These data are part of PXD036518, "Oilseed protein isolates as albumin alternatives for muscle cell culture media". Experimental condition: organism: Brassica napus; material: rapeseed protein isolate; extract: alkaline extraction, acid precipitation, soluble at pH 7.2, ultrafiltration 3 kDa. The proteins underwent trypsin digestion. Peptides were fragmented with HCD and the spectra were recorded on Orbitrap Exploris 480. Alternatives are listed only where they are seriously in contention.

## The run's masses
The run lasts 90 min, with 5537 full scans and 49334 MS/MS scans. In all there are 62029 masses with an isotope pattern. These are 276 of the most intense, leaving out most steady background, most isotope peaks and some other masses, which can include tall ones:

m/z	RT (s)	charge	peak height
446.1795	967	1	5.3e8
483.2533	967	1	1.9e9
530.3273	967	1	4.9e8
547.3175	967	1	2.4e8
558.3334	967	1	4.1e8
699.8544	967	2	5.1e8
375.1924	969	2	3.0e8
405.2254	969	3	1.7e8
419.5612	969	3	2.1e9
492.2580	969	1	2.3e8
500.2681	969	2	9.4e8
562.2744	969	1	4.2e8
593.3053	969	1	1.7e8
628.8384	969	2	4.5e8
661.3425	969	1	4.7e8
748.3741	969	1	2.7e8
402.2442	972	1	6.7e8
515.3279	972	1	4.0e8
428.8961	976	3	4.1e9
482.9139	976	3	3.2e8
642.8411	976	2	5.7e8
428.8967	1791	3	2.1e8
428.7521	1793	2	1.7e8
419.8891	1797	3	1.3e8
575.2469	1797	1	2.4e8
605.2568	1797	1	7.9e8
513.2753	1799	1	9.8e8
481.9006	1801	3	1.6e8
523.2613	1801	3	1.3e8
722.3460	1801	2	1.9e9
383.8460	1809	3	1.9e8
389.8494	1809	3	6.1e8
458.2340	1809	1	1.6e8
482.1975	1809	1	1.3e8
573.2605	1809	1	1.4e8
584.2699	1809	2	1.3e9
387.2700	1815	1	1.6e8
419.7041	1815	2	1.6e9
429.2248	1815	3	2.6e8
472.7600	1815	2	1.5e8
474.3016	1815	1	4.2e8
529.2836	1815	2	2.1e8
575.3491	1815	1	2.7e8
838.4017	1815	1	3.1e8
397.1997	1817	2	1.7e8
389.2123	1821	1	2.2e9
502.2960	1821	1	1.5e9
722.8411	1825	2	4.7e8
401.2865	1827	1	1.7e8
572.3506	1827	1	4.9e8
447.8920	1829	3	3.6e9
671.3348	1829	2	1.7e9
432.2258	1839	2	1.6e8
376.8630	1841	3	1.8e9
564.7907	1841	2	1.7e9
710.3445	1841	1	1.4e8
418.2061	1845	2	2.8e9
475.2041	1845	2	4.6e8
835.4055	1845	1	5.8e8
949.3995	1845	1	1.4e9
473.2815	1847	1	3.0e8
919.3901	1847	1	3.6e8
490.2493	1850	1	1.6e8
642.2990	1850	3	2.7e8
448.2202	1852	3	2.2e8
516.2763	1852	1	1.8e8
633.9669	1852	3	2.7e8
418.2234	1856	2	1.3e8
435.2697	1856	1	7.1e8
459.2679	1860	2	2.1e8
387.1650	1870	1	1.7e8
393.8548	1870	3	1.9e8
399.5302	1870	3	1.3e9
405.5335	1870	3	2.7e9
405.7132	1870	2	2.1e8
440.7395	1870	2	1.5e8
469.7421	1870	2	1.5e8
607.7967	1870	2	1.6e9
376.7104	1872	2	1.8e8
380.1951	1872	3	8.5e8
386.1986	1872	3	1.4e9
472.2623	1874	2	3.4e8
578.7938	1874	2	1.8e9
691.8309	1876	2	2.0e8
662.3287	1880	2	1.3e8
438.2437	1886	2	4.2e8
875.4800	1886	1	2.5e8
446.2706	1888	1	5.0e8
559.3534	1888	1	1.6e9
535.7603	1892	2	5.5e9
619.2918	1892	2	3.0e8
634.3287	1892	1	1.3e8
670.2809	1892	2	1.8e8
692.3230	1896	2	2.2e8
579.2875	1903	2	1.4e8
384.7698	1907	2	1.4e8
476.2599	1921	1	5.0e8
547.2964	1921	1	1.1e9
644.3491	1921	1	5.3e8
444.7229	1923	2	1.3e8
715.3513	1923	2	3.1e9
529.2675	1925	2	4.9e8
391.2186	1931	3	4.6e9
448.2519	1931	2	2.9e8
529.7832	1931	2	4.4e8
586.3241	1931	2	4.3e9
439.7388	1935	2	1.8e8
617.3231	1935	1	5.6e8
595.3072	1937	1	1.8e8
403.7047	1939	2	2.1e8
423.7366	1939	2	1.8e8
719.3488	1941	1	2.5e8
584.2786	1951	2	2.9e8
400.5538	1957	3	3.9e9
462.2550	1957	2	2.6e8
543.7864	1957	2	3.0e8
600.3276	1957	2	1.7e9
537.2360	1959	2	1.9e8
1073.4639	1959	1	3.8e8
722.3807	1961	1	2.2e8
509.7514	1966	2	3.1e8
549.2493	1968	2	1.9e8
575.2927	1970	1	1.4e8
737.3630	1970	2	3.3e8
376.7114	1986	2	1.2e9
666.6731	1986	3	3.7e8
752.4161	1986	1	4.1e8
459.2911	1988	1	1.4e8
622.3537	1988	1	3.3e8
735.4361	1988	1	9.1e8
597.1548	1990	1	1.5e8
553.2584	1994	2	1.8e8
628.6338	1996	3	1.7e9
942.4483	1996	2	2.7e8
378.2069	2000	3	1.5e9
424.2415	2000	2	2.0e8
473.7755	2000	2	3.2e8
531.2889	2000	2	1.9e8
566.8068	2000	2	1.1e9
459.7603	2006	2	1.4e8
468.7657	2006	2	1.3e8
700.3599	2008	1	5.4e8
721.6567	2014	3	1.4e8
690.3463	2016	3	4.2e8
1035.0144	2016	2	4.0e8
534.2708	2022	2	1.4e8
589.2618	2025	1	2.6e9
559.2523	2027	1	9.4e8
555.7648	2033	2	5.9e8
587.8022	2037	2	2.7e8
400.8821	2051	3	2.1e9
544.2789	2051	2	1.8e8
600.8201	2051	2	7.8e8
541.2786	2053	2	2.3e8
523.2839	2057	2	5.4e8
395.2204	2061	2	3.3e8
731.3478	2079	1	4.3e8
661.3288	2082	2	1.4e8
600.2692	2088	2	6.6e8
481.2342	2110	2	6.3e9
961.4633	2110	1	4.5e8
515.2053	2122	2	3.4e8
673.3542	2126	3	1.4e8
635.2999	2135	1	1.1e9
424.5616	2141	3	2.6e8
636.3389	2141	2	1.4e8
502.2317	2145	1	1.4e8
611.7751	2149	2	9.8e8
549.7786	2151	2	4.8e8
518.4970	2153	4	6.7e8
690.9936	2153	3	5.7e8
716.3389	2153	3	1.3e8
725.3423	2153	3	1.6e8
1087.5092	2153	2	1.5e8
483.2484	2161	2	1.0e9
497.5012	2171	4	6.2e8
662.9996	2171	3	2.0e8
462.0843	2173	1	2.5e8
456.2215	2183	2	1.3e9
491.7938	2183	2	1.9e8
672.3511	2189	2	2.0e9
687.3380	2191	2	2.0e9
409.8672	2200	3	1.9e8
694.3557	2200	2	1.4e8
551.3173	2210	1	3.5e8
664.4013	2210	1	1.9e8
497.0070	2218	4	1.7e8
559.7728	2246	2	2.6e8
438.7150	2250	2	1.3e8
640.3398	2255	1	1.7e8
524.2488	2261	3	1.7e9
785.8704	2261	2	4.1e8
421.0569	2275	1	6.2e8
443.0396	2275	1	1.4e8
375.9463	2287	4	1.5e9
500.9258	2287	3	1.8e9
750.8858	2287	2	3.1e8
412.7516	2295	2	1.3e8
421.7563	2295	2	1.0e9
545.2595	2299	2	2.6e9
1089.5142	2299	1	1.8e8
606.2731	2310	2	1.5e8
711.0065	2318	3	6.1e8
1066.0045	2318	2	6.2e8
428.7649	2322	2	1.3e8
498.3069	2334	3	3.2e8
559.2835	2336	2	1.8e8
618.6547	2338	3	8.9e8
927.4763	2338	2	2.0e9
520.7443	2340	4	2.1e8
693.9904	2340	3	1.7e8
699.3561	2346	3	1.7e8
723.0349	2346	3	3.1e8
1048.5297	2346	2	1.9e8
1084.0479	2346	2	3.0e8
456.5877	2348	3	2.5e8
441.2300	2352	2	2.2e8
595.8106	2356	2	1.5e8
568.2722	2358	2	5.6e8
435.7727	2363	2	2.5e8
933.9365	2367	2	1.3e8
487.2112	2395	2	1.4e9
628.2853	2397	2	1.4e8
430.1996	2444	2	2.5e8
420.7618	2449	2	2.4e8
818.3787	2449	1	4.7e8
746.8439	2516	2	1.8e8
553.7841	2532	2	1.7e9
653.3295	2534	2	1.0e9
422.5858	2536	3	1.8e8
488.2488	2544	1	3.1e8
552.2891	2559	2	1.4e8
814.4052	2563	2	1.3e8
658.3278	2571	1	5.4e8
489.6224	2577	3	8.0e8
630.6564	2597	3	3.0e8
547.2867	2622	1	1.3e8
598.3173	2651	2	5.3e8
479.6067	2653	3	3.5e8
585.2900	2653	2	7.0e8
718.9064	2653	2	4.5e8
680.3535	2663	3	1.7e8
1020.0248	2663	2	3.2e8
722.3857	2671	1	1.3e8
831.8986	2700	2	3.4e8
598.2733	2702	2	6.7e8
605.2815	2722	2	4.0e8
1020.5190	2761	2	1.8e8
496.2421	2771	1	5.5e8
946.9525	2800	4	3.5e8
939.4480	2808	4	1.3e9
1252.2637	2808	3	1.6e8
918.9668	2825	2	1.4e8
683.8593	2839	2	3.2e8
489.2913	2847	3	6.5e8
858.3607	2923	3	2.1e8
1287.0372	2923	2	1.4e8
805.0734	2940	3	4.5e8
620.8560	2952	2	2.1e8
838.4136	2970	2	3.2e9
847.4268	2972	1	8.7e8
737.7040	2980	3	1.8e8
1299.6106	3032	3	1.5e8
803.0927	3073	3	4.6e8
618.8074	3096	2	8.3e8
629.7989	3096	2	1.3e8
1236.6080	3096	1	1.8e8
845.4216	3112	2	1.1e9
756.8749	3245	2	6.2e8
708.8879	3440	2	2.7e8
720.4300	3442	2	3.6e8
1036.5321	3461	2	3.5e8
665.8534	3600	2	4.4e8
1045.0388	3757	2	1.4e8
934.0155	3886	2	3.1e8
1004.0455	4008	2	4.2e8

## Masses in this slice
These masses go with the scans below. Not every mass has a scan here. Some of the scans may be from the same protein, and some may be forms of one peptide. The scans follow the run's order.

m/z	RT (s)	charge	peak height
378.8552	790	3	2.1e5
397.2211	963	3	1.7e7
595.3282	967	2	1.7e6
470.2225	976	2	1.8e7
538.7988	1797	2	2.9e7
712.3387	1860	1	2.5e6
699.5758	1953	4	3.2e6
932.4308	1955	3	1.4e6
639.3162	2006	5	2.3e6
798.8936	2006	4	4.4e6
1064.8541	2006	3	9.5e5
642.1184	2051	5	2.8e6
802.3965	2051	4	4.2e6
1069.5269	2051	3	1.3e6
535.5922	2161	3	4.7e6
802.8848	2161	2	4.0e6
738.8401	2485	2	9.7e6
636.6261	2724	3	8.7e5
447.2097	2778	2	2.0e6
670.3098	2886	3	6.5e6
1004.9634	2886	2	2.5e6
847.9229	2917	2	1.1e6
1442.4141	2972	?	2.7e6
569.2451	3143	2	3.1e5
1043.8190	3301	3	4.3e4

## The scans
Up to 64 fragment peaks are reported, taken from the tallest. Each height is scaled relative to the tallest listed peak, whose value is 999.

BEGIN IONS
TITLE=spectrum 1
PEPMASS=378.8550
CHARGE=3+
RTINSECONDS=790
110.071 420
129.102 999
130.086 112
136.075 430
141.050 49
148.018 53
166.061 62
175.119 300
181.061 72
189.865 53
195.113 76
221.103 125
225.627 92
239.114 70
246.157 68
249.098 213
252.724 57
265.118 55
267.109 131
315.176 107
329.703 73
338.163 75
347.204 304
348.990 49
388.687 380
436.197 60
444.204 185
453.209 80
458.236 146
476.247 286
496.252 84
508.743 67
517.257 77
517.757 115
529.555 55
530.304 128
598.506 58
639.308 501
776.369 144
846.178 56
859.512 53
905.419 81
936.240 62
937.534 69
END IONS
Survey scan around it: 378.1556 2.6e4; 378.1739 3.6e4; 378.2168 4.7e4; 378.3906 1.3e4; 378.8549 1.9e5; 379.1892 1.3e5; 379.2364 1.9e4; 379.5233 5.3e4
Explained peaks:
175.119: y1
246.157: y2
347.204: y3
476.247: y4
639.308: y5
776.369: y6
388.687: y6(2+)
905.419: y7
453.209: y7(2+)
517.257: y8(2+)
496.252: b4
458.236: y4-18
444.204: y7-18(2+)
508.743: y8-17(2+)
436.197: b7-18(2+)
239.114: internal EH-28
249.098: internal EH-18
267.109: internal EH
110.071: imm(H)
136.075: imm(Y)
Candidate peptides:
1. TKEHYETAR (0.99)

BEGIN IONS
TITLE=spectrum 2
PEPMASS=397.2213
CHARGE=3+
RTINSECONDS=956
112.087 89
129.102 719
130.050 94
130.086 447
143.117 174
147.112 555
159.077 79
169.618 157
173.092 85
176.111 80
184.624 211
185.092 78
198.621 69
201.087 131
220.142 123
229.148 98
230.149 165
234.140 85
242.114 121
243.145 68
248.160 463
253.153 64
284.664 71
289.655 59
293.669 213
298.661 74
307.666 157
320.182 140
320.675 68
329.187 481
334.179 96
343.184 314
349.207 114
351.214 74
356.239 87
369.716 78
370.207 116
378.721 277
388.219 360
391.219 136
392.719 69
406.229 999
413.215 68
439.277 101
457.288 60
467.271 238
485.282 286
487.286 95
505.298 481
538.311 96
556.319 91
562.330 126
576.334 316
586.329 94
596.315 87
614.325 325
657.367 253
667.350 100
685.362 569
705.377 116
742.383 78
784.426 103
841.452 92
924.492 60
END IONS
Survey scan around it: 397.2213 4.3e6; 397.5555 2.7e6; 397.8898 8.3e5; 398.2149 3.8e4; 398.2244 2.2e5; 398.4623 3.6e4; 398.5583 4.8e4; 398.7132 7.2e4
Explained peaks:
147.112: y1
248.160: y2
349.207: y3
406.229: y4
505.298: y5
253.153: y5(2+)
576.334: y6
705.377: y7
356.239: b3
485.282: b4
243.145: b4(2+)
614.325: b5
307.666: b5(2+)
685.362: b6
343.184: b6(2+)
784.426: b7
392.719: b7(2+)
841.452: b8
129.102: y1-18
130.086: y1-17
230.149: y2-18
388.219: y4-18
487.286: y5-18
169.618: b3-18(2+)
467.271: b4-18
234.140: b4-18(2+)
596.315: b5-18
298.661: b5-18(2+)
667.350: b6-18
334.179: b6-18(2+)
924.492: b9-18
457.288: a4
586.329: a5
657.367: a6
391.219: precursor-18(3+)
159.077: internal GT
173.092: internal AE-28
201.087: internal AE
112.087: imm(R-17)
Candidate peptides:
1. RKAEEAVGTTK (0.99)

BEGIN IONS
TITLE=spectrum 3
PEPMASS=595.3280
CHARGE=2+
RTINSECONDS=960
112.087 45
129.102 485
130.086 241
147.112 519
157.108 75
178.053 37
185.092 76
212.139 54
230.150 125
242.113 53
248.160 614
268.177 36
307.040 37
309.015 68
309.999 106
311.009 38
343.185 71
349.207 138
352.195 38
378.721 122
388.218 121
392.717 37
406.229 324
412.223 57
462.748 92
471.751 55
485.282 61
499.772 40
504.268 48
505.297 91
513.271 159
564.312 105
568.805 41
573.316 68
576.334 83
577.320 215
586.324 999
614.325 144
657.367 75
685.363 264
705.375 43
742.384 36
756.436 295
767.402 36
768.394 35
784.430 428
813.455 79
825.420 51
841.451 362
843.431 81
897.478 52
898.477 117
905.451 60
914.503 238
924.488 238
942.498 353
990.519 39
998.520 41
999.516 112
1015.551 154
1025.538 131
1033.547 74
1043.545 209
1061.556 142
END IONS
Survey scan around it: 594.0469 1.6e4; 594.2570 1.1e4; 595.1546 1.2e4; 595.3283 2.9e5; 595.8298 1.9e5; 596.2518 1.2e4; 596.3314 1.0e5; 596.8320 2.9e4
The same neutral mass as scan 2, at another charge and at about the same time. Shared peaks include scan 2's b8, y1, y2, y3, y4, y5, y6 and y7.
Explained peaks:
147.112: y1
248.160: y2
349.207: y3
406.229: y4
505.297: y5
576.334: y6
705.375: y7
905.451: y9
1033.547: y10
485.282: b4
614.325: b5
685.363: b6
343.185: b6(2+)
784.430: b7
392.717: b7(2+)
841.451: b8
942.498: b9
471.751: b9(2+)
1043.545: b10
129.102: y1-18
130.086: y1-17
230.150: y2-18
388.218: y4-18
268.177: b2-17
767.402: b7-17
412.223: b8-18(2+)
924.488: b9-18
462.748: b9-18(2+)
1025.538: b10-18
513.271: b10-18(2+)
657.367: a6
756.436: a7
813.455: a8
914.503: a9
1015.551: a10
586.324: precursor-18(2+)
112.087: imm(R-17)
Candidate peptides:
1. RKAEEAVGTTK (0.99)

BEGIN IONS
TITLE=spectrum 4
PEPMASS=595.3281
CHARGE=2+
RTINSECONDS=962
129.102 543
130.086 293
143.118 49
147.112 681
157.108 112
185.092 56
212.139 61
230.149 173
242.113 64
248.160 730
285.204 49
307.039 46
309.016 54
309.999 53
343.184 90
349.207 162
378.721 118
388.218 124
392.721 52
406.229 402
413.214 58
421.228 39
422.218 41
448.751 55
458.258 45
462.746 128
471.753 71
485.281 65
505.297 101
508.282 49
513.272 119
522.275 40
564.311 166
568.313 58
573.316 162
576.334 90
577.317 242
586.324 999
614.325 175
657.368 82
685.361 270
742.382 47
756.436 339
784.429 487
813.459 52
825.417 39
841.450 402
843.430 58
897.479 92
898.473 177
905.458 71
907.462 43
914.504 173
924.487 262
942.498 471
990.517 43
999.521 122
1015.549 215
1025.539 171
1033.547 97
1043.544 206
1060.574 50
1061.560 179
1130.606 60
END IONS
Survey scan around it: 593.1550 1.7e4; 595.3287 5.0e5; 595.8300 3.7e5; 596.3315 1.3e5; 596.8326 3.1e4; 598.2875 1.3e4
The same precursor as scan 3 and at about the same time. The peaks in common include scan 3's y1, y2, y3, y4, y5, y6, y9 and y10.
Explained peaks:
147.112: y1
248.160: y2
349.207: y3
406.229: y4
505.297: y5
576.334: y6
905.458: y9
1033.547: y10
285.204: b2
485.281: b4
614.325: b5
685.361: b6
343.184: b6(2+)
784.429: b7
392.721: b7(2+)
841.450: b8
421.228: b8(2+)
942.498: b9
471.753: b9(2+)
1043.544: b10
522.275: b10(2+)
129.102: y1-18
130.086: y1-17
230.149: y2-18
388.218: y4-18
924.487: b9-18
462.746: b9-18(2+)
1025.539: b10-18
513.272: b10-18(2+)
657.368: a6
756.436: a7
813.459: a8
914.504: a9
1015.549: a10
586.324: precursor-18(2+)
Candidate peptides:
1. RKAEEAVGTTK (0.99)

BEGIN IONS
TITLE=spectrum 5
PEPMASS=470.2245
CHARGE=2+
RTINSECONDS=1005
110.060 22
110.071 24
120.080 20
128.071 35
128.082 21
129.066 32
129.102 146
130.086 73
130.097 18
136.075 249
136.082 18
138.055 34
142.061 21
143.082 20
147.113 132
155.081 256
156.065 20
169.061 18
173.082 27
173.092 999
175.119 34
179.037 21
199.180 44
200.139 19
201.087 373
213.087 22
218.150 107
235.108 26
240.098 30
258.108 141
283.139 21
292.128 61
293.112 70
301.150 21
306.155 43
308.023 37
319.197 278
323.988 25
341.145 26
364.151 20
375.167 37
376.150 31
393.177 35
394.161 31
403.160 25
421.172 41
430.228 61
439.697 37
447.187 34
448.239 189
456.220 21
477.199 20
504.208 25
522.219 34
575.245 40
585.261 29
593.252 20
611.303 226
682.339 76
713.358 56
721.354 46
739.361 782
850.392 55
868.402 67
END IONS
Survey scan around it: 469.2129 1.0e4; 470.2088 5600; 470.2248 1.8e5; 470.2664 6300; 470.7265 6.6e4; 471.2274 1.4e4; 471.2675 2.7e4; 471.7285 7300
Explained peaks:
147.113: y1
218.150: y2
319.197: y3
448.239: y4
611.303: y5
306.155: y5(2+)
682.339: y6
739.361: y7
868.402: y8
201.087: b2
258.108: b3
129.102: y1-18
130.086: y1-17
200.139: y2-18
430.228: y4-18
721.354: y7-18
850.392: y8-18
240.098: b3-18
173.092: a2
129.066: internal GA
235.108: internal AY
292.128: internal GAY
293.112: internal YE
364.151: internal AYE
376.150: internal YET-18
394.161: internal YET
421.172: internal EGAY
136.075: imm(Y)
Candidate peptides:
1. AEGAYETAK (0.99)

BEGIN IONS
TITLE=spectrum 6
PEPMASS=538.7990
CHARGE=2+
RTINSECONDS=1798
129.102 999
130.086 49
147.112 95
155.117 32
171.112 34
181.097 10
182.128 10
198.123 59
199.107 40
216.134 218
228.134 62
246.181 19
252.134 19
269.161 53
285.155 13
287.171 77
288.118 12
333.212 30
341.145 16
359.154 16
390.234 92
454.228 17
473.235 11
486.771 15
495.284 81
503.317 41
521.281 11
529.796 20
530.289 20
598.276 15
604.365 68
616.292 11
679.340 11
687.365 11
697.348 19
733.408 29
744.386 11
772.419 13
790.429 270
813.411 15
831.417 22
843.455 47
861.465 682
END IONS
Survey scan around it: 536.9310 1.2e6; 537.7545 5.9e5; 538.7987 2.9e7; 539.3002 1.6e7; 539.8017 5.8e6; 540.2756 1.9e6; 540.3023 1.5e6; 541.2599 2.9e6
Explained peaks:
147.112: y1
246.181: y2
333.212: y3
390.234: y4
503.317: y5
604.365: y6
733.408: y7
790.429: y8
861.465: y9
495.284: y10(2+)
216.134: b2
287.171: b3
473.235: b5
687.365: b7
744.386: b8
831.417: b9
129.102: y1-18
130.086: y1-17
772.419: y8-18
843.455: y9-18
486.771: y10-17(2+)
198.123: b2-18
199.107: b2-17
269.161: b3-18
813.411: b9-18
529.796: precursor-18(2+)
530.289: precursor-17(2+)
171.112: internal IG
288.118: internal GET
359.154: internal AGET
Candidate peptides:
1. SKAGETIGSVK (0.99)

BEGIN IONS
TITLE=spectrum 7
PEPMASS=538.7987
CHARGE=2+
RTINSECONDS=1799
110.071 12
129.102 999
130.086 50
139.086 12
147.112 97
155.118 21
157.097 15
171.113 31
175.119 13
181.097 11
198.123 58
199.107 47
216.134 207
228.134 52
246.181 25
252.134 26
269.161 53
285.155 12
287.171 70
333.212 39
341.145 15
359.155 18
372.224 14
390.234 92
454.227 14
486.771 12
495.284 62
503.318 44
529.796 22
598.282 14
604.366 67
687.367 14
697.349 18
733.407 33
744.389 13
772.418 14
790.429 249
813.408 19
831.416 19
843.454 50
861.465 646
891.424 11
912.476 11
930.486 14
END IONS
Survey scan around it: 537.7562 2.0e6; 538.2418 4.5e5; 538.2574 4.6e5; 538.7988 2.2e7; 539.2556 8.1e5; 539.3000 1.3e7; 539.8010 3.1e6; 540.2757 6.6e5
Same precursor as scan 6 and at about the same time. Shared peaks include scan 6's y3, y4, y5, y6, y7, y8, y9 and y10(2+).
Explained peaks:
147.112: y1
246.181: y2
333.212: y3
390.234: y4
503.318: y5
604.366: y6
733.407: y7
790.429: y8
861.465: y9
495.284: y10(2+)
216.134: b2
287.171: b3
687.367: b7
744.389: b8
831.416: b9
930.486: b10
129.102: y1-18
130.086: y1-17
372.224: y4-18
772.418: y8-18
843.454: y9-18
486.771: y10-17(2+)
198.123: b2-18
199.107: b2-17
269.161: b3-18
813.408: b9-18
912.476: b10-18
529.796: precursor-18(2+)
171.113: internal IG
359.155: internal AGET
Candidate peptides:
1. SKAGETIGSVK (0.99)

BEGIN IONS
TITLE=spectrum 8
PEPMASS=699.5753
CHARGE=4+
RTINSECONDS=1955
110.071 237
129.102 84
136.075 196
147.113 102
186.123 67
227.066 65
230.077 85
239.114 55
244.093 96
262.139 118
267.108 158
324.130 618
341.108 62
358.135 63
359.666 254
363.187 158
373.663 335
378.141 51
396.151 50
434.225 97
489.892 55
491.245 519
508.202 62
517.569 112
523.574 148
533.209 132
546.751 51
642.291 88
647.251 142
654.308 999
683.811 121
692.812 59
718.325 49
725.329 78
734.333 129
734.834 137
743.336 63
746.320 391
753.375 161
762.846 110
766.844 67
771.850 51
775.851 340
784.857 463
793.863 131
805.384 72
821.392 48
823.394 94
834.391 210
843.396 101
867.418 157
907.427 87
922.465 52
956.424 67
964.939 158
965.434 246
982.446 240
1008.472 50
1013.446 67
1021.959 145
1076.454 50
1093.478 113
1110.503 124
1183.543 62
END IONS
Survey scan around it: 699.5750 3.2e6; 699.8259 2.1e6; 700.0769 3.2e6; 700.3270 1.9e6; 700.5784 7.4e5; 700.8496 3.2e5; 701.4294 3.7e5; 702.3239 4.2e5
Explained peaks:
147.113: y1
262.139: y2
363.187: y3
434.225: y4
491.245: y5
654.308: y6
753.375: y7
867.418: y8
982.446: y9
1110.503: y10
267.108: b2
396.151: b3
533.209: b4
647.251: b5
324.130: b5(2+)
746.320: b6
373.663: b6(2+)
642.291: b11(2+)
692.812: b12(2+)
743.336: b13(2+)
793.863: b14(2+)
843.396: b15(2+)
907.427: b16(2+)
964.939: b17(2+)
1021.959: b18(2+)
129.102: y1-18
1093.478: y10-17
546.751: y10-18(2+)
378.141: b3-18
683.811: b12-18(2+)
734.333: b13-18(2+)
784.857: b14-18(2+)
834.391: b15-18(2+)
956.424: b17-17(2+)
1013.446: b18-17(2+)
239.114: a2
718.325: a6
230.077: internal DN
244.093: internal QD
358.135: internal QDN
110.071: imm(H)
136.075: imm(Y)
734.834: b13-18(2+) M+1
965.434: b17(2+) M+1
Candidate peptides:
1. HEEHNVPTTHTTTTVQDNVYGATDK (0.99)

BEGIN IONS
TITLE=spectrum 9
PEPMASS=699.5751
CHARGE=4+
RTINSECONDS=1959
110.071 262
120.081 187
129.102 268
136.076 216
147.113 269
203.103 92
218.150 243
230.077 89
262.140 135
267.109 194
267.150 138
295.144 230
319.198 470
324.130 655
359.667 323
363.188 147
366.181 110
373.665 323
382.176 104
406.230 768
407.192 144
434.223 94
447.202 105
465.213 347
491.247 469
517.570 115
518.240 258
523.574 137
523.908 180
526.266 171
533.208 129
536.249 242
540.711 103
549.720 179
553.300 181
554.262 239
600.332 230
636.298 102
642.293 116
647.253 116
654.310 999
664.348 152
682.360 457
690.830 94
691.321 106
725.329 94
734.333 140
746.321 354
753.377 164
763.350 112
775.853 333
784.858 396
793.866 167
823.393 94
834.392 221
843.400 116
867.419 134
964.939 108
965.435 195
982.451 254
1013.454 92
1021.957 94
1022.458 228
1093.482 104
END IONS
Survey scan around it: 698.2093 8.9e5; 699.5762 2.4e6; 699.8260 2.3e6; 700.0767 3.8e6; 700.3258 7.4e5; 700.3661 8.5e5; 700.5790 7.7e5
The same precursor as scan 8 and at about the same time. The peaks in common include scan 8's y2, y3, y4, y5, y6, y7, y8 and y9.
Explained peaks:
147.113: y1
262.140: y2
363.188: y3
434.223: y4
491.247: y5
654.310: y6
753.377: y7
867.419: y8
982.451: y9
267.109: b2
533.208: b4
647.253: b5
324.130: b5(2+)
746.321: b6
373.665: b6(2+)
642.293: b11(2+)
793.866: b14(2+)
843.400: b15(2+)
964.939: b17(2+)
1021.957: b18(2+)
129.102: y1-18
636.298: y6-18
1093.482: y10-17
734.333: b13-18(2+)
784.858: b14-18(2+)
834.392: b15-18(2+)
1013.454: b18-17(2+)
203.103: internal TT
230.077: internal DN
110.071: imm(H)
136.076: imm(Y)
965.435: b17(2+) M+1
Candidate peptides:
1. HEEHNVPTTHTTTTVQDNVYGATDK (0.99)

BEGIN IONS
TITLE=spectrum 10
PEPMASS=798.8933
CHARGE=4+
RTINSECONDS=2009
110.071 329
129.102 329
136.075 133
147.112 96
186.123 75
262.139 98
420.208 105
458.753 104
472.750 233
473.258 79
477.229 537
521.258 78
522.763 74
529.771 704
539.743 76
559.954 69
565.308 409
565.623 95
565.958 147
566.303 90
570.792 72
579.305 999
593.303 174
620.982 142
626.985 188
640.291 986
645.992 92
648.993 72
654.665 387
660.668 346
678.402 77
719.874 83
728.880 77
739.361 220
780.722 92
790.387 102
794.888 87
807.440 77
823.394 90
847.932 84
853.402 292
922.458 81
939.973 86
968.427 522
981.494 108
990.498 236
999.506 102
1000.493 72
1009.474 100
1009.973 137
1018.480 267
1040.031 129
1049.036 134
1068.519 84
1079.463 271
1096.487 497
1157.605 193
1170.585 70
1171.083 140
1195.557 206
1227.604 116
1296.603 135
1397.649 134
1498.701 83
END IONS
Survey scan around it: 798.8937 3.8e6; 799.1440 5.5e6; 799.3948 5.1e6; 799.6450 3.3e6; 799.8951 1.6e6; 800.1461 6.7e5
Explained peaks:
147.112: y1
262.139: y2
420.208: y4
477.229: y5
640.291: y6
739.361: y7
853.402: y8
968.427: y9
1096.487: y10
1195.557: y11
1296.603: y12
1397.649: y13
1498.701: y14
1018.480: y19(2+)
807.440: b7
472.750: b8(2+)
529.771: b9(2+)
1157.605: b10
579.305: b10(2+)
728.880: b13(2+)
847.932: b15(2+)
565.623: b15(3+)
999.506: b18(2+)
1049.036: b19(2+)
1170.585: b21(2+)
780.722: b21(3+)
1227.604: b22(2+)
129.102: y1-18
1079.463: y10-17
539.743: y10-18(2+)
1009.474: y19-18(2+)
1009.973: y19-17(2+)
521.258: b9-17(2+)
570.792: b10-17(2+)
719.874: b13-18(2+)
939.973: b17-18(2+)
990.498: b18-18(2+)
1040.031: b19-18(2+)
110.071: imm(H)
136.075: imm(Y)
565.958: b15(3+) M+1
1171.083: b21(2+) M+1
Candidate peptides:
1. IGLKHEEHNVPTTHTTTTVQDNVYGGTDK (0.99)

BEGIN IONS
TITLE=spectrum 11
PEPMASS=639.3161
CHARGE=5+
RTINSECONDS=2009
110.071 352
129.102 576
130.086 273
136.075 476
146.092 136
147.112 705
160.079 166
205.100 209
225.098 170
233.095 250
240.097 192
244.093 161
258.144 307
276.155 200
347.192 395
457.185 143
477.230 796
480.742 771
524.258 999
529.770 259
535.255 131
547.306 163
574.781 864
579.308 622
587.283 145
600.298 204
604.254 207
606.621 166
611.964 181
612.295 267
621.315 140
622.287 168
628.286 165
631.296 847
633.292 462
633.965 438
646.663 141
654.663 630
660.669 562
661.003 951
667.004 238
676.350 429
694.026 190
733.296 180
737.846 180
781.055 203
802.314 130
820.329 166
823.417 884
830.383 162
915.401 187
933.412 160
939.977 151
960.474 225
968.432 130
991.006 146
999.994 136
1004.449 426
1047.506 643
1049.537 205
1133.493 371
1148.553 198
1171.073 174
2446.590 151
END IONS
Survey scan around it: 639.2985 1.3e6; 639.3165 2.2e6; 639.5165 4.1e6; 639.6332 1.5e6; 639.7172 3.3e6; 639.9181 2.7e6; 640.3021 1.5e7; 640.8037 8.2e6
The same neutral mass as scan 10, in a different charge state and at about the same time. Shared peaks include scan 10's b9(2+), b10(2+), y1, y5 and y9.
Explained peaks:
147.112: y1
477.230: y5
968.432: y9
529.770: b9(2+)
579.308: b10(2+)
129.102: y1-18
130.086: y1-17
622.287: y6-18
939.977: b17-18(2+)
110.071: imm(H)
136.075: imm(Y)
Candidate peptides:
1. IGLKHEEHNVPTTHTTTTVQDNVYGGTDK (0.60)
2. anything else (0.40)

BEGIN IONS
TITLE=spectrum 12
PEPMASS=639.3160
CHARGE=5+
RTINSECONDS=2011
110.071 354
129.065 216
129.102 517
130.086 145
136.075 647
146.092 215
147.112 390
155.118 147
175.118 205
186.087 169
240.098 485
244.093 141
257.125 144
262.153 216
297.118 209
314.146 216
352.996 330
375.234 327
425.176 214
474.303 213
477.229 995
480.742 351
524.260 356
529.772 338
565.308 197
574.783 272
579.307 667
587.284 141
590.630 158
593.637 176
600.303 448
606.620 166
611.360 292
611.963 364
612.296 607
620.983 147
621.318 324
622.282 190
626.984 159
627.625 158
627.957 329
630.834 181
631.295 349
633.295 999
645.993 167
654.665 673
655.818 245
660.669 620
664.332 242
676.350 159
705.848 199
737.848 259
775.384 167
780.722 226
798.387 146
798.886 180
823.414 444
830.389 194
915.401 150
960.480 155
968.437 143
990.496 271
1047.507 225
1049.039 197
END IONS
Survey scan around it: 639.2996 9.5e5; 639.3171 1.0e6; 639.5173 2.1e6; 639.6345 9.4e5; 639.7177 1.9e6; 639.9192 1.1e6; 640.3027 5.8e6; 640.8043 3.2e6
The same neutral mass as scan 10, at another charge and at about the same time. Recurring here: scan 10's b9(2+), b10(2+), b19(2+), b21(3+), y1, y5 and y9.
Explained peaks:
147.112: y1
477.229: y5
968.437: y9
529.772: b9(2+)
579.307: b10(2+)
1049.039: b19(2+)
780.722: b21(3+)
129.102: y1-18
130.086: y1-17
622.282: y6-18
990.496: b18-18(2+)
110.071: imm(H)
136.075: imm(Y)
Candidate peptides:
1. IGLKHEEHNVPTTHTTTTVQDNVYGGTDK (0.90)
Likely co-fragmented peptide: QQGQM(ox)QGQQM(ox)QHVISR (3+, m/z 639.30): y1 175.118, b2 257.125, b3 314.146, y3 375.234, y4 474.303, y5 611.360

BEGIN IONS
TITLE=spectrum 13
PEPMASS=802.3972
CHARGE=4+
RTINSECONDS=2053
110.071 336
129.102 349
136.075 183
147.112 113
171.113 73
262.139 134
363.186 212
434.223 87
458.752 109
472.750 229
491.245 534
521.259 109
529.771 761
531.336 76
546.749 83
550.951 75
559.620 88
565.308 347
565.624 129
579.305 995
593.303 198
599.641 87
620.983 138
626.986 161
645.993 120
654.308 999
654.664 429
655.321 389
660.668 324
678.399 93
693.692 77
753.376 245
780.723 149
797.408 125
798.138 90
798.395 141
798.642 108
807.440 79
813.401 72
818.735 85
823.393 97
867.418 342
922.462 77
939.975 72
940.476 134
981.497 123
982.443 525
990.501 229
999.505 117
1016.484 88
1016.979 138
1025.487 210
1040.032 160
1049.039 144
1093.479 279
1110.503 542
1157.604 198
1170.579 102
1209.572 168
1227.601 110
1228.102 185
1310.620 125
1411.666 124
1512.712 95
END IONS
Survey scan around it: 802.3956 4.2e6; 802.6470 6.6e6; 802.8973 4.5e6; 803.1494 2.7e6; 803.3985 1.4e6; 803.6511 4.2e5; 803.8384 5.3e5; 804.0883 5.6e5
Against scan 8, this peptide measures about 411.29 Da heavier. Recurring here: scan 8's y3, y4, y5, y6, y7, y8, y9 and y10. Moved by the same mass, divided by the ion's charge: that scan's b3 to 807.440 (b7 here), b5(2+) to 529.771 (b9(2+) here), b6 to 1157.604 (b10 here), b6(2+) to 579.305 (b10(2+) here), b14(2+) to 999.505 (b18(2+) here).
Explained peaks:
147.112: y1
262.139: y2
363.186: y3
434.223: y4
491.245: y5
654.308: y6
753.376: y7
867.418: y8
982.443: y9
1110.503: y10
1209.572: y11
1310.620: y12
1411.666: y13
1512.712: y14
1025.487: y19(2+)
171.113: b2
807.440: b7
472.750: b8(2+)
529.771: b9(2+)
1157.604: b10
579.305: b10(2+)
797.408: b14(2+)
565.624: b15(3+)
999.505: b18(2+)
1049.039: b19(2+)
1170.579: b21(2+)
780.723: b21(3+)
1227.601: b22(2+)
818.735: b22(3+)
129.102: y1-18
1093.479: y10-17
546.749: y10-18(2+)
1016.484: y19-18(2+)
1016.979: y19-17(2+)
531.336: b5-18
521.259: b9-17(2+)
939.975: b17-18(2+)
990.501: b18-18(2+)
1040.032: b19-18(2+)
798.138: precursor-17(4+)
110.071: imm(H)
136.075: imm(Y)
798.395: precursor-17(4+) M+1
798.642: precursor-17(4+) M+2
940.476: b17-18(2+) M+1
1228.102: b22(2+) M+1
Candidate peptides:
1. IGLKHEEHNVPTTHTTTTVQDNVYGATDK (0.99)

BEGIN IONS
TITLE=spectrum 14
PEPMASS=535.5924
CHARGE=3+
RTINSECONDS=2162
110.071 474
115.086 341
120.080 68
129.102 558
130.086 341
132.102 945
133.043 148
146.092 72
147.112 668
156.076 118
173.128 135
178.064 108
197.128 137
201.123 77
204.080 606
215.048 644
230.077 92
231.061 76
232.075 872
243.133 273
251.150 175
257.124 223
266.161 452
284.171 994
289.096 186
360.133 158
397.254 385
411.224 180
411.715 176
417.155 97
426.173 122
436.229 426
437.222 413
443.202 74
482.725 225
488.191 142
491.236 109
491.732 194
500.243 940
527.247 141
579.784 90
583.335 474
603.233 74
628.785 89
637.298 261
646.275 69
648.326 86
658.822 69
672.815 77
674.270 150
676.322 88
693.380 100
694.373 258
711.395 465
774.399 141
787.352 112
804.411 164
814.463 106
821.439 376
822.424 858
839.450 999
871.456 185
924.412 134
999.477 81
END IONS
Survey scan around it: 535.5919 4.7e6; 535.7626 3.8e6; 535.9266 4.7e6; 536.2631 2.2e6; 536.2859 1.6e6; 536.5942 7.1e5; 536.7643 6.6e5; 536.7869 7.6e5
Explained peaks:
132.102: y1
814.463: b7
579.784: b10(2+)
637.298: b11(2+)
672.815: b12(2+)
243.133: y2-18
628.785: b11-17(2+)
Candidate peptides:
1. KVKEDTLNDDDAEL (0.90)
Likely co-fragmented peptide: AC(cam)QQWLHK (2+, m/z 535.76): y1 147.112, b2 232.075, y2 284.171, b3 360.133, y3 397.254, b4 488.191, y4 583.335, b5 674.270, y5 711.395, b6 787.352, y6 839.450, b7 924.412, y7 999.477

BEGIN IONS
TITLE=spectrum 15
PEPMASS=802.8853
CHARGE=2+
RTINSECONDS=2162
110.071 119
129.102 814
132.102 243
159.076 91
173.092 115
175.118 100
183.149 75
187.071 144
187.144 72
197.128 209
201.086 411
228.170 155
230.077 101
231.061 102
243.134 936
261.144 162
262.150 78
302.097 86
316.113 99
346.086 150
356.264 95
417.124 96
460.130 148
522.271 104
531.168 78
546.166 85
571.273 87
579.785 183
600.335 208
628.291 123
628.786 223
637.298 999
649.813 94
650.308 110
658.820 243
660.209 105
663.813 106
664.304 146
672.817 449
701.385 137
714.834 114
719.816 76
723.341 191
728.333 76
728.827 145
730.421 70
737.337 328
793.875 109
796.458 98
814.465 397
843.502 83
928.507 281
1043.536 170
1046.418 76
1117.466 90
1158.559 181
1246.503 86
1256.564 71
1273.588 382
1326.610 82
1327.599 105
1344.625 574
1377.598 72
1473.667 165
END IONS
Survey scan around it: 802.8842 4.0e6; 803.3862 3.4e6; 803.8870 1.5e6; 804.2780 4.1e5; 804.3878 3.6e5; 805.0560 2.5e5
Same neutral mass as scan 14, in a different charge state and at about the same time. Shared peaks include scan 14's b7, b10(2+), b11(2+), b12(2+) and y1.
Explained peaks:
132.102: y1
261.144: y2
1377.598: y12
228.170: b2
356.264: b3
600.335: b5
701.385: b6
814.465: b7
928.507: b8
1043.536: b9
522.271: b9(2+)
1158.559: b10
579.785: b10(2+)
1273.588: b11
637.298: b11(2+)
1344.625: b12
672.817: b12(2+)
1473.667: b13
737.337: b13(2+)
243.134: y2-18
796.458: b7-18
571.273: b10-17(2+)
1256.564: b11-17
628.291: b11-18(2+)
628.786: b11-17(2+)
1326.610: b12-18
1327.599: b12-17
663.813: b12-18(2+)
664.304: b12-17(2+)
728.333: b13-18(2+)
728.827: b13-17(2+)
793.875: precursor-18(2+)
159.076: internal DA-28
173.092: internal AE-28
187.071: internal DA
201.086: internal AE
230.077: internal ND
231.061: internal DD
302.097: internal DDA
316.113: internal DAE
346.086: internal DDD
417.124: internal DDDA
460.130: internal NDDD
Candidate peptides:
1. KVKEDTLNDDDAEL (0.99)

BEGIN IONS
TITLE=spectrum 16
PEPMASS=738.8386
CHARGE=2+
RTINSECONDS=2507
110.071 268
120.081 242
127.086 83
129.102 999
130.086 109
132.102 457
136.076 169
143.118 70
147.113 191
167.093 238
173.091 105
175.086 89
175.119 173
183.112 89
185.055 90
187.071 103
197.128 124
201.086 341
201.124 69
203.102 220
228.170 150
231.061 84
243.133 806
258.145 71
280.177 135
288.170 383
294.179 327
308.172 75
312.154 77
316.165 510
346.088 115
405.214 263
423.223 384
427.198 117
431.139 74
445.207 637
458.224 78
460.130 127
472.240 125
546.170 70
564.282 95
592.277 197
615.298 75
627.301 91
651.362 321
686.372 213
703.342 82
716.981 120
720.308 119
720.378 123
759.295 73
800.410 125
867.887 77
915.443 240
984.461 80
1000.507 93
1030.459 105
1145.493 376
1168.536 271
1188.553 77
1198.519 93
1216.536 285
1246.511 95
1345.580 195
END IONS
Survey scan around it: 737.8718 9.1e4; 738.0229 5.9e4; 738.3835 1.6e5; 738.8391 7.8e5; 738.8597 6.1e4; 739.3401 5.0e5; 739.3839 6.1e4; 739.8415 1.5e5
Against scan 15, the neutral mass is about 128.09 Da lighter. Recurring here: that scan's y1. Shifted by that mass: scan 15's b3 to 228.170 (b2 here), b5 to 472.240 (b4 here), b7 to 686.372 (b6 here), b8 to 800.410 (b7 here), b9 to 915.443 (b8 here).
Explained peaks:
132.102: y1
228.170: b2
472.240: b4
686.372: b6
800.410: b7
915.443: b8
458.224: b8(2+)
1030.459: b9
1145.493: b10
1216.536: b11
1345.580: b12
243.133: y2-18
1198.519: b11-18
346.088: internal DDD
431.139: internal DDAE
460.130: internal NDDD
Candidate peptides:
1. VKEDTLNDDDAEL (0.99)

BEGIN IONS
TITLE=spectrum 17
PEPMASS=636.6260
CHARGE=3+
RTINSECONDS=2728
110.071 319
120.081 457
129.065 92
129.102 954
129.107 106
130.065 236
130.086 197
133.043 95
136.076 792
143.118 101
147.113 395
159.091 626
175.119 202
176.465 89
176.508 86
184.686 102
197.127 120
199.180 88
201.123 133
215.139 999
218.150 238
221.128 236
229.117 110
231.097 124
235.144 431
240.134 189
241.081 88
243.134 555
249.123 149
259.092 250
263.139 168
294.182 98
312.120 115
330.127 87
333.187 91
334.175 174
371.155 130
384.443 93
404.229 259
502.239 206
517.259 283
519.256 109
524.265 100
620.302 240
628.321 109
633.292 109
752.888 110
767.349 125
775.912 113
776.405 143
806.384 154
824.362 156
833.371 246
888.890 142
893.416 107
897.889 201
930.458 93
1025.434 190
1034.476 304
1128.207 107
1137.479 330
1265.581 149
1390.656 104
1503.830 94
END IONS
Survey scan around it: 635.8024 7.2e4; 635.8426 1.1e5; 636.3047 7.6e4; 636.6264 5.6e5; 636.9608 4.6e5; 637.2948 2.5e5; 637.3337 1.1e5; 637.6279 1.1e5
Explained peaks:
147.113: y1
218.150: y2
404.229: y3
519.256: y4
620.302: y5
806.384: y6
893.416: y7
1137.479: y9
1265.581: y10
633.292: y10(2+)
833.371: y14(2+)
897.889: y15(2+)
243.134: b2
129.102: y1-18
130.086: y1-17
201.123: y2-17
824.362: y14-18(2+)
888.890: y15-18(2+)
215.139: a2
231.097: internal EE-28
241.081: internal EE-18
259.092: internal EE
312.120: internal EEA-18
330.127: internal EEA
159.091: imm(W)
Candidate peptides:
1. IEEEAAKDESWTDWAK (0.99)

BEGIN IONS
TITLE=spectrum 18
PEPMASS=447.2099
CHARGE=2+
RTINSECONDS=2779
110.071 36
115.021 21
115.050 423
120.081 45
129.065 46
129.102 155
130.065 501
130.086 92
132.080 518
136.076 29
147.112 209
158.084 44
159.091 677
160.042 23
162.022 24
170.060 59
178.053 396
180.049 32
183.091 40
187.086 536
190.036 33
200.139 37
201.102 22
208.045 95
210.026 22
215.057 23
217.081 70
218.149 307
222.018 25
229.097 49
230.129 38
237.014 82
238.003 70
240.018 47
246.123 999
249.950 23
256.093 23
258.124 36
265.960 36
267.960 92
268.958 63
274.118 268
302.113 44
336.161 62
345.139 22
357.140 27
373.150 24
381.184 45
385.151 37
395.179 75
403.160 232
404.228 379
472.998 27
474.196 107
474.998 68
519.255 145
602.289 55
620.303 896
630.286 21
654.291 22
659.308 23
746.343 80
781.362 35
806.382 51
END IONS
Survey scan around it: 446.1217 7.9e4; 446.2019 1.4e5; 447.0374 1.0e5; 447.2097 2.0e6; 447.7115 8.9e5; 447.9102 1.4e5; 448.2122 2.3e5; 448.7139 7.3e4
Compared with scan 17, the neutral mass is about 1014.45 Da lighter. Recurring here: scan 17's y1, y2, y3, y4, y5 and y6.
Explained peaks:
147.112: y1
218.149: y2
404.228: y3
519.255: y4
620.303: y5
806.382: y6
274.118: b2
129.102: y1-18
130.086: y1-17
200.139: y2-18
602.289: y5-18
395.179: y6-17(2+)
246.123: a2
217.081: internal TD
230.129: internal WA-28
258.124: internal WA
302.113: internal DW
373.150: internal DWA
385.151: internal WTD-18
403.160: internal WTD
474.196: internal TDWA
159.091: imm(W)
Candidate peptides:
1. SWTDWAK (0.99)

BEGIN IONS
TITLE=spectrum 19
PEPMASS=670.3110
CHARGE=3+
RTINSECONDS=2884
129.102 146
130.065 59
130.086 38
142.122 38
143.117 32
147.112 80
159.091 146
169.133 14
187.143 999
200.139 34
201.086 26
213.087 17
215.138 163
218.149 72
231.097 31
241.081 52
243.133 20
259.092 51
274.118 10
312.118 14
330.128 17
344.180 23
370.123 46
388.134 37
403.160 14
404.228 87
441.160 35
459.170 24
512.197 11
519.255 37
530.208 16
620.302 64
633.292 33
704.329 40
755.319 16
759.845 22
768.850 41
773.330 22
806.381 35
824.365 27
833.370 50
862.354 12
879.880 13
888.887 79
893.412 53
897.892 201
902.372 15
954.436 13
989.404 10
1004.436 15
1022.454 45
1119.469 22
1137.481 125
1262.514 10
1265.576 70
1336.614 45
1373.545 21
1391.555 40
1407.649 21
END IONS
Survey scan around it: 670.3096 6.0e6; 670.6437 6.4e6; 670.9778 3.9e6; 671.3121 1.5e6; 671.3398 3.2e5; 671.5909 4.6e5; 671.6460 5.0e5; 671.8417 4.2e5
Against scan 17, this peptide measures about 101.06 Da heavier. The peaks in common include that scan's y5, y6, y7, y9, y10, y10(2+), y14(2+) and y15(2+). Shifted by that mass: that scan's b2 to 344.180 (b3 here).
Explained peaks:
147.112: y1
218.149: y2
404.228: y3
519.255: y4
620.302: y5
806.381: y6
893.412: y7
1022.454: y8
1137.481: y9
1265.576: y10
633.292: y10(2+)
1336.614: y11
1407.649: y12
704.329: y12(2+)
768.850: y13(2+)
833.370: y14(2+)
897.892: y15(2+)
954.436: y16(2+)
215.138: b2
344.180: b3
129.102: y1-18
130.086: y1-17
200.139: y2-18
1004.436: y8-18
1119.469: y9-18
759.845: y13-18(2+)
824.365: y14-18(2+)
888.887: y15-18(2+)
187.143: a2
201.086: internal EA
231.097: internal EE-28
241.081: internal EE-18
243.133: internal IE
259.092: internal EE
274.118: internal SW
312.118: internal EEA-18
330.128: internal EEA
370.123: internal EEE-18
388.134: internal EEE
403.160: internal ESW
459.170: internal EEEA
159.091: imm(W)
Candidate peptides:
1. TIEEEAAKDESWTDWAK (0.99)

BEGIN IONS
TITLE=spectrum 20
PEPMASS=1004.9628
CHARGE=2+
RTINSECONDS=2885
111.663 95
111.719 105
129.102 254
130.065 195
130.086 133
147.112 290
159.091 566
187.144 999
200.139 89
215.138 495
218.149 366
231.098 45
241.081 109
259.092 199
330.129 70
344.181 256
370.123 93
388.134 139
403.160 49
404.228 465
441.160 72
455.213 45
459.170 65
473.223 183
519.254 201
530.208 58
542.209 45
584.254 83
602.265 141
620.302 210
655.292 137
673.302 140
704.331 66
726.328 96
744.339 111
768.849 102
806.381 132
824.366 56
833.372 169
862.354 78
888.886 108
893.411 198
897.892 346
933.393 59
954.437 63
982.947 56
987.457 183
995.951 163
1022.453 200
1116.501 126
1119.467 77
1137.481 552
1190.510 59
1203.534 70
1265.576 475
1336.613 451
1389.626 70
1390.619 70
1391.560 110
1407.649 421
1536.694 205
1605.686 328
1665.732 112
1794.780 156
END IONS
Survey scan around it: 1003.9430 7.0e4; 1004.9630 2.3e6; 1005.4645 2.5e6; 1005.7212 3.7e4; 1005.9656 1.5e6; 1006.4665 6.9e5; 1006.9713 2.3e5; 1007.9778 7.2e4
The same neutral mass as scan 19, in a different charge state and at about the same time. The peaks in common include that scan's y10, y11, y12, y12(2+), y13(2+), y14(2+), y15(2+) and y16(2+).
Explained peaks:
147.112: y1
218.149: y2
404.228: y3
519.254: y4
620.302: y5
806.381: y6
893.411: y7
1022.453: y8
1137.481: y9
1265.576: y10
1336.613: y11
1407.649: y12
704.331: y12(2+)
1536.694: y13
768.849: y13(2+)
1665.732: y14
833.372: y14(2+)
1794.780: y15
897.892: y15(2+)
954.437: y16(2+)
215.138: b2
344.181: b3
473.223: b4
602.265: b5
673.302: b6
744.339: b7
987.457: b9
1116.501: b10
1203.534: b11
1605.686: b14
129.102: y1-18
130.086: y1-17
200.139: y2-18
1119.467: y9-18
1390.619: y12-17
824.366: y14-18(2+)
888.886: y15-18(2+)
455.213: b4-18
584.254: b5-18
655.292: b6-18
726.328: b7-18
187.144: a2
995.951: precursor-18(2+)
231.098: internal EE-28
241.081: internal EE-18
259.092: internal EE
330.129: internal EEA
370.123: internal EEE-18
388.134: internal EEE
403.160: internal ESW
459.170: internal EEEA
159.091: imm(W)
Candidate peptides:
1. TIEEEAAKDESWTDWAK (0.99)

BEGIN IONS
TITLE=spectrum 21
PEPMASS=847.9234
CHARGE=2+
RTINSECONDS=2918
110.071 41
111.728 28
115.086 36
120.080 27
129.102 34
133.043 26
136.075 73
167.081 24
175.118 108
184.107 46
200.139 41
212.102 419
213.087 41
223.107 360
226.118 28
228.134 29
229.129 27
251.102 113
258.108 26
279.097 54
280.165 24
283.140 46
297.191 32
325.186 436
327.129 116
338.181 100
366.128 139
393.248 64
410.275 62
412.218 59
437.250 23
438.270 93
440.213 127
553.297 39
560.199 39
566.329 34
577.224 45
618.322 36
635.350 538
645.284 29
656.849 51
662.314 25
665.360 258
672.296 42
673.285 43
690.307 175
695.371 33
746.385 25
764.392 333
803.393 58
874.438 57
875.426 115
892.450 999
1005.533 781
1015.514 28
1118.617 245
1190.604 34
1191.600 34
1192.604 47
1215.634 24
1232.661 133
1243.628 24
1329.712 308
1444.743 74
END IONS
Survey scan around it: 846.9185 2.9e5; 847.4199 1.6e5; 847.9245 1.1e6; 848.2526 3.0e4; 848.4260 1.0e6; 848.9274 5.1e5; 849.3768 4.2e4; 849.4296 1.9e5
Explained peaks:
175.118: y1
338.181: y2
437.250: y3
635.350: y5
764.392: y6
892.450: y7
1005.533: y8
1118.617: y9
1232.661: y10
1329.712: y11
665.360: y11(2+)
1444.743: y12
251.102: b2
366.128: b3
577.224: b5
690.307: b6
803.393: b7
618.322: y5-17
746.385: y6-18
874.438: y7-18
875.426: y7-17
1215.634: y10-17
656.849: y11-17(2+)
560.199: b5-17
672.296: b6-18
673.285: b6-17
223.107: a2
662.314: a6
184.107: internal PN-28
200.139: internal NL-28
212.102: internal PN
213.087: internal DP
228.134: internal NL
258.108: internal QE
279.097: internal YD
325.186: internal PNL
327.129: internal DPN
438.270: internal PNLI
440.213: internal DPNL
566.329: internal PNLIQ
695.371: internal PNLIQE
136.075: imm(Y)
Candidate peptides:
1. SYDPNLIQEPTVYR (0.99)

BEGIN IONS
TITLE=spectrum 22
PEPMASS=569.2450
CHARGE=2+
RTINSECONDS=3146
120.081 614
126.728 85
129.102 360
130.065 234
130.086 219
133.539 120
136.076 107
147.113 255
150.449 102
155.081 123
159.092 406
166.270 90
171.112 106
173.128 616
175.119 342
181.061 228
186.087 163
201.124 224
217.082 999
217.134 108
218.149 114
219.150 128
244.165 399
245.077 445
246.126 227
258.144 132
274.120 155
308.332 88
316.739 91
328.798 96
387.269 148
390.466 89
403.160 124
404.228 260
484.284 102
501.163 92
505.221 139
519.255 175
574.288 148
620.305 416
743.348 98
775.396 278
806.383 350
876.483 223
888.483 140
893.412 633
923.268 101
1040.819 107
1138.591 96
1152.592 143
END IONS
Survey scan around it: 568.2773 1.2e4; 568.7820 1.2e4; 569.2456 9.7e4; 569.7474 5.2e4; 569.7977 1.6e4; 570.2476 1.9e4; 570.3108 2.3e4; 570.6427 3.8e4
Compared with scan 18, the neutral mass is about 244.07 Da heavier. Shared peaks include that scan's y1, y2, y3, y4, y5 and y6.
Explained peaks:
147.113: y1
218.149: y2
404.228: y3
519.255: y4
620.305: y5
806.383: y6
893.412: y7
245.077: b2
129.102: y1-18
130.086: y1-17
201.124: y2-17
217.082: a2
274.120: internal SW
403.160: internal ESW
159.092: imm(W)
Candidate peptides:
1. DESWTDWAK (0.99)

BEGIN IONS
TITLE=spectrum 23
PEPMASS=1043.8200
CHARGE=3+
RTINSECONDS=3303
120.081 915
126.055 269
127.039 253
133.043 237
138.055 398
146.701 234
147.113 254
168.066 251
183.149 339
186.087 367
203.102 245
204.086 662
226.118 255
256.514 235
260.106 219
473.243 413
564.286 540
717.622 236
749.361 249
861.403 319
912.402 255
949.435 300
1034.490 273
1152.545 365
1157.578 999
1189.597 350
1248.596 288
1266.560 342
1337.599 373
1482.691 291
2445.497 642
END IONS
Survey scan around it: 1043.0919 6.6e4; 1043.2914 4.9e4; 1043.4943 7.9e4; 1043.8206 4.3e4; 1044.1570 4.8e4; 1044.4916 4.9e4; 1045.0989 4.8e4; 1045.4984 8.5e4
Explained peaks: none
Candidate peptides: unidentified

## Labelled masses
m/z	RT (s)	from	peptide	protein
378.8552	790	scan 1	TKEHYETAR	a variant or close relative of hypothetical protein (A0A816LR41)
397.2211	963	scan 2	RKAEEAVGTTK	hypothetical protein (A0A816LR41)
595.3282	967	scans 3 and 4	RKAEEAVGTTK	hypothetical protein (A0A816LR41)
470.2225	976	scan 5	AEGAYETAK	hypothetical protein (A0A816LR41)
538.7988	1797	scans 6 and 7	SKAGETIGSVK	hypothetical protein (A0A816LR41)
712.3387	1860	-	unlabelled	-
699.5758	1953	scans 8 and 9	HEEHNVPTTHTTTTVQDNVYGATDK	hypothetical protein (A0A816LR41)
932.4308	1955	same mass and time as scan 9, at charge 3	HEEHNVPTTHTTTTVQDNVYGATDK	hypothetical protein (A0A816LR41)
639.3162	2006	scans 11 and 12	IGLKHEEHNVPTTHTTTTVQDNVYGGTDK	a variant or close relative of hypothetical protein (A0A816LR41)
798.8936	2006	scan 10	IGLKHEEHNVPTTHTTTTVQDNVYGGTDK	a variant or close relative of hypothetical protein (A0A816LR41)
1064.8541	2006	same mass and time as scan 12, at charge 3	IGLKHEEHNVPTTHTTTTVQDNVYGGTDK	a variant or close relative of hypothetical protein (A0A816LR41)
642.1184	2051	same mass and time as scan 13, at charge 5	IGLKHEEHNVPTTHTTTTVQDNVYGATDK	hypothetical protein (A0A816LR41)
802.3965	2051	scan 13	IGLKHEEHNVPTTHTTTTVQDNVYGATDK	hypothetical protein (A0A816LR41)
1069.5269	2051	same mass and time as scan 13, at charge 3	IGLKHEEHNVPTTHTTTTVQDNVYGATDK	hypothetical protein (A0A816LR41)
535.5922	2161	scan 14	KVKEDTLNDDDAEL	a variant or close relative of hypothetical protein (A0A816LR41)
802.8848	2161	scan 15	KVKEDTLNDDDAEL	a variant or close relative of hypothetical protein (A0A816LR41)
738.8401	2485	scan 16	VKEDTLNDDDAEL	a variant or close relative of hypothetical protein (A0A816LR41)
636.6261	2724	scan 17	IEEEAAKDESWTDWAK	hypothetical protein (A0A816LR41)
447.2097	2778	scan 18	SWTDWAK	hypothetical protein (A0A816LR41)
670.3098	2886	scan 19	TIEEEAAKDESWTDWAK	hypothetical protein (A0A816LR41)
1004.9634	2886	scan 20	TIEEEAAKDESWTDWAK	hypothetical protein (A0A816LR41)
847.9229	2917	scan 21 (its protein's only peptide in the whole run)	SYDPNLIQEPTVYR	CYN (rests on one peptide)
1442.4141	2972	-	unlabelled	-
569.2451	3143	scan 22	DESWTDWAK	hypothetical protein (A0A816LR41)
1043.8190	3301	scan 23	unlabelled	-

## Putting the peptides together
- Scans 1, 2, 3, 4, 5, 6, 7, 8, 9, 10, 12, 13, 14, 15, 16, 17, 18, 19, 20 and 22: 13 peptides of hypothetical protein (DARMORV10_C05P48830.1, A0A816LR41) or of its close relatives. Scan 11 may belong here too.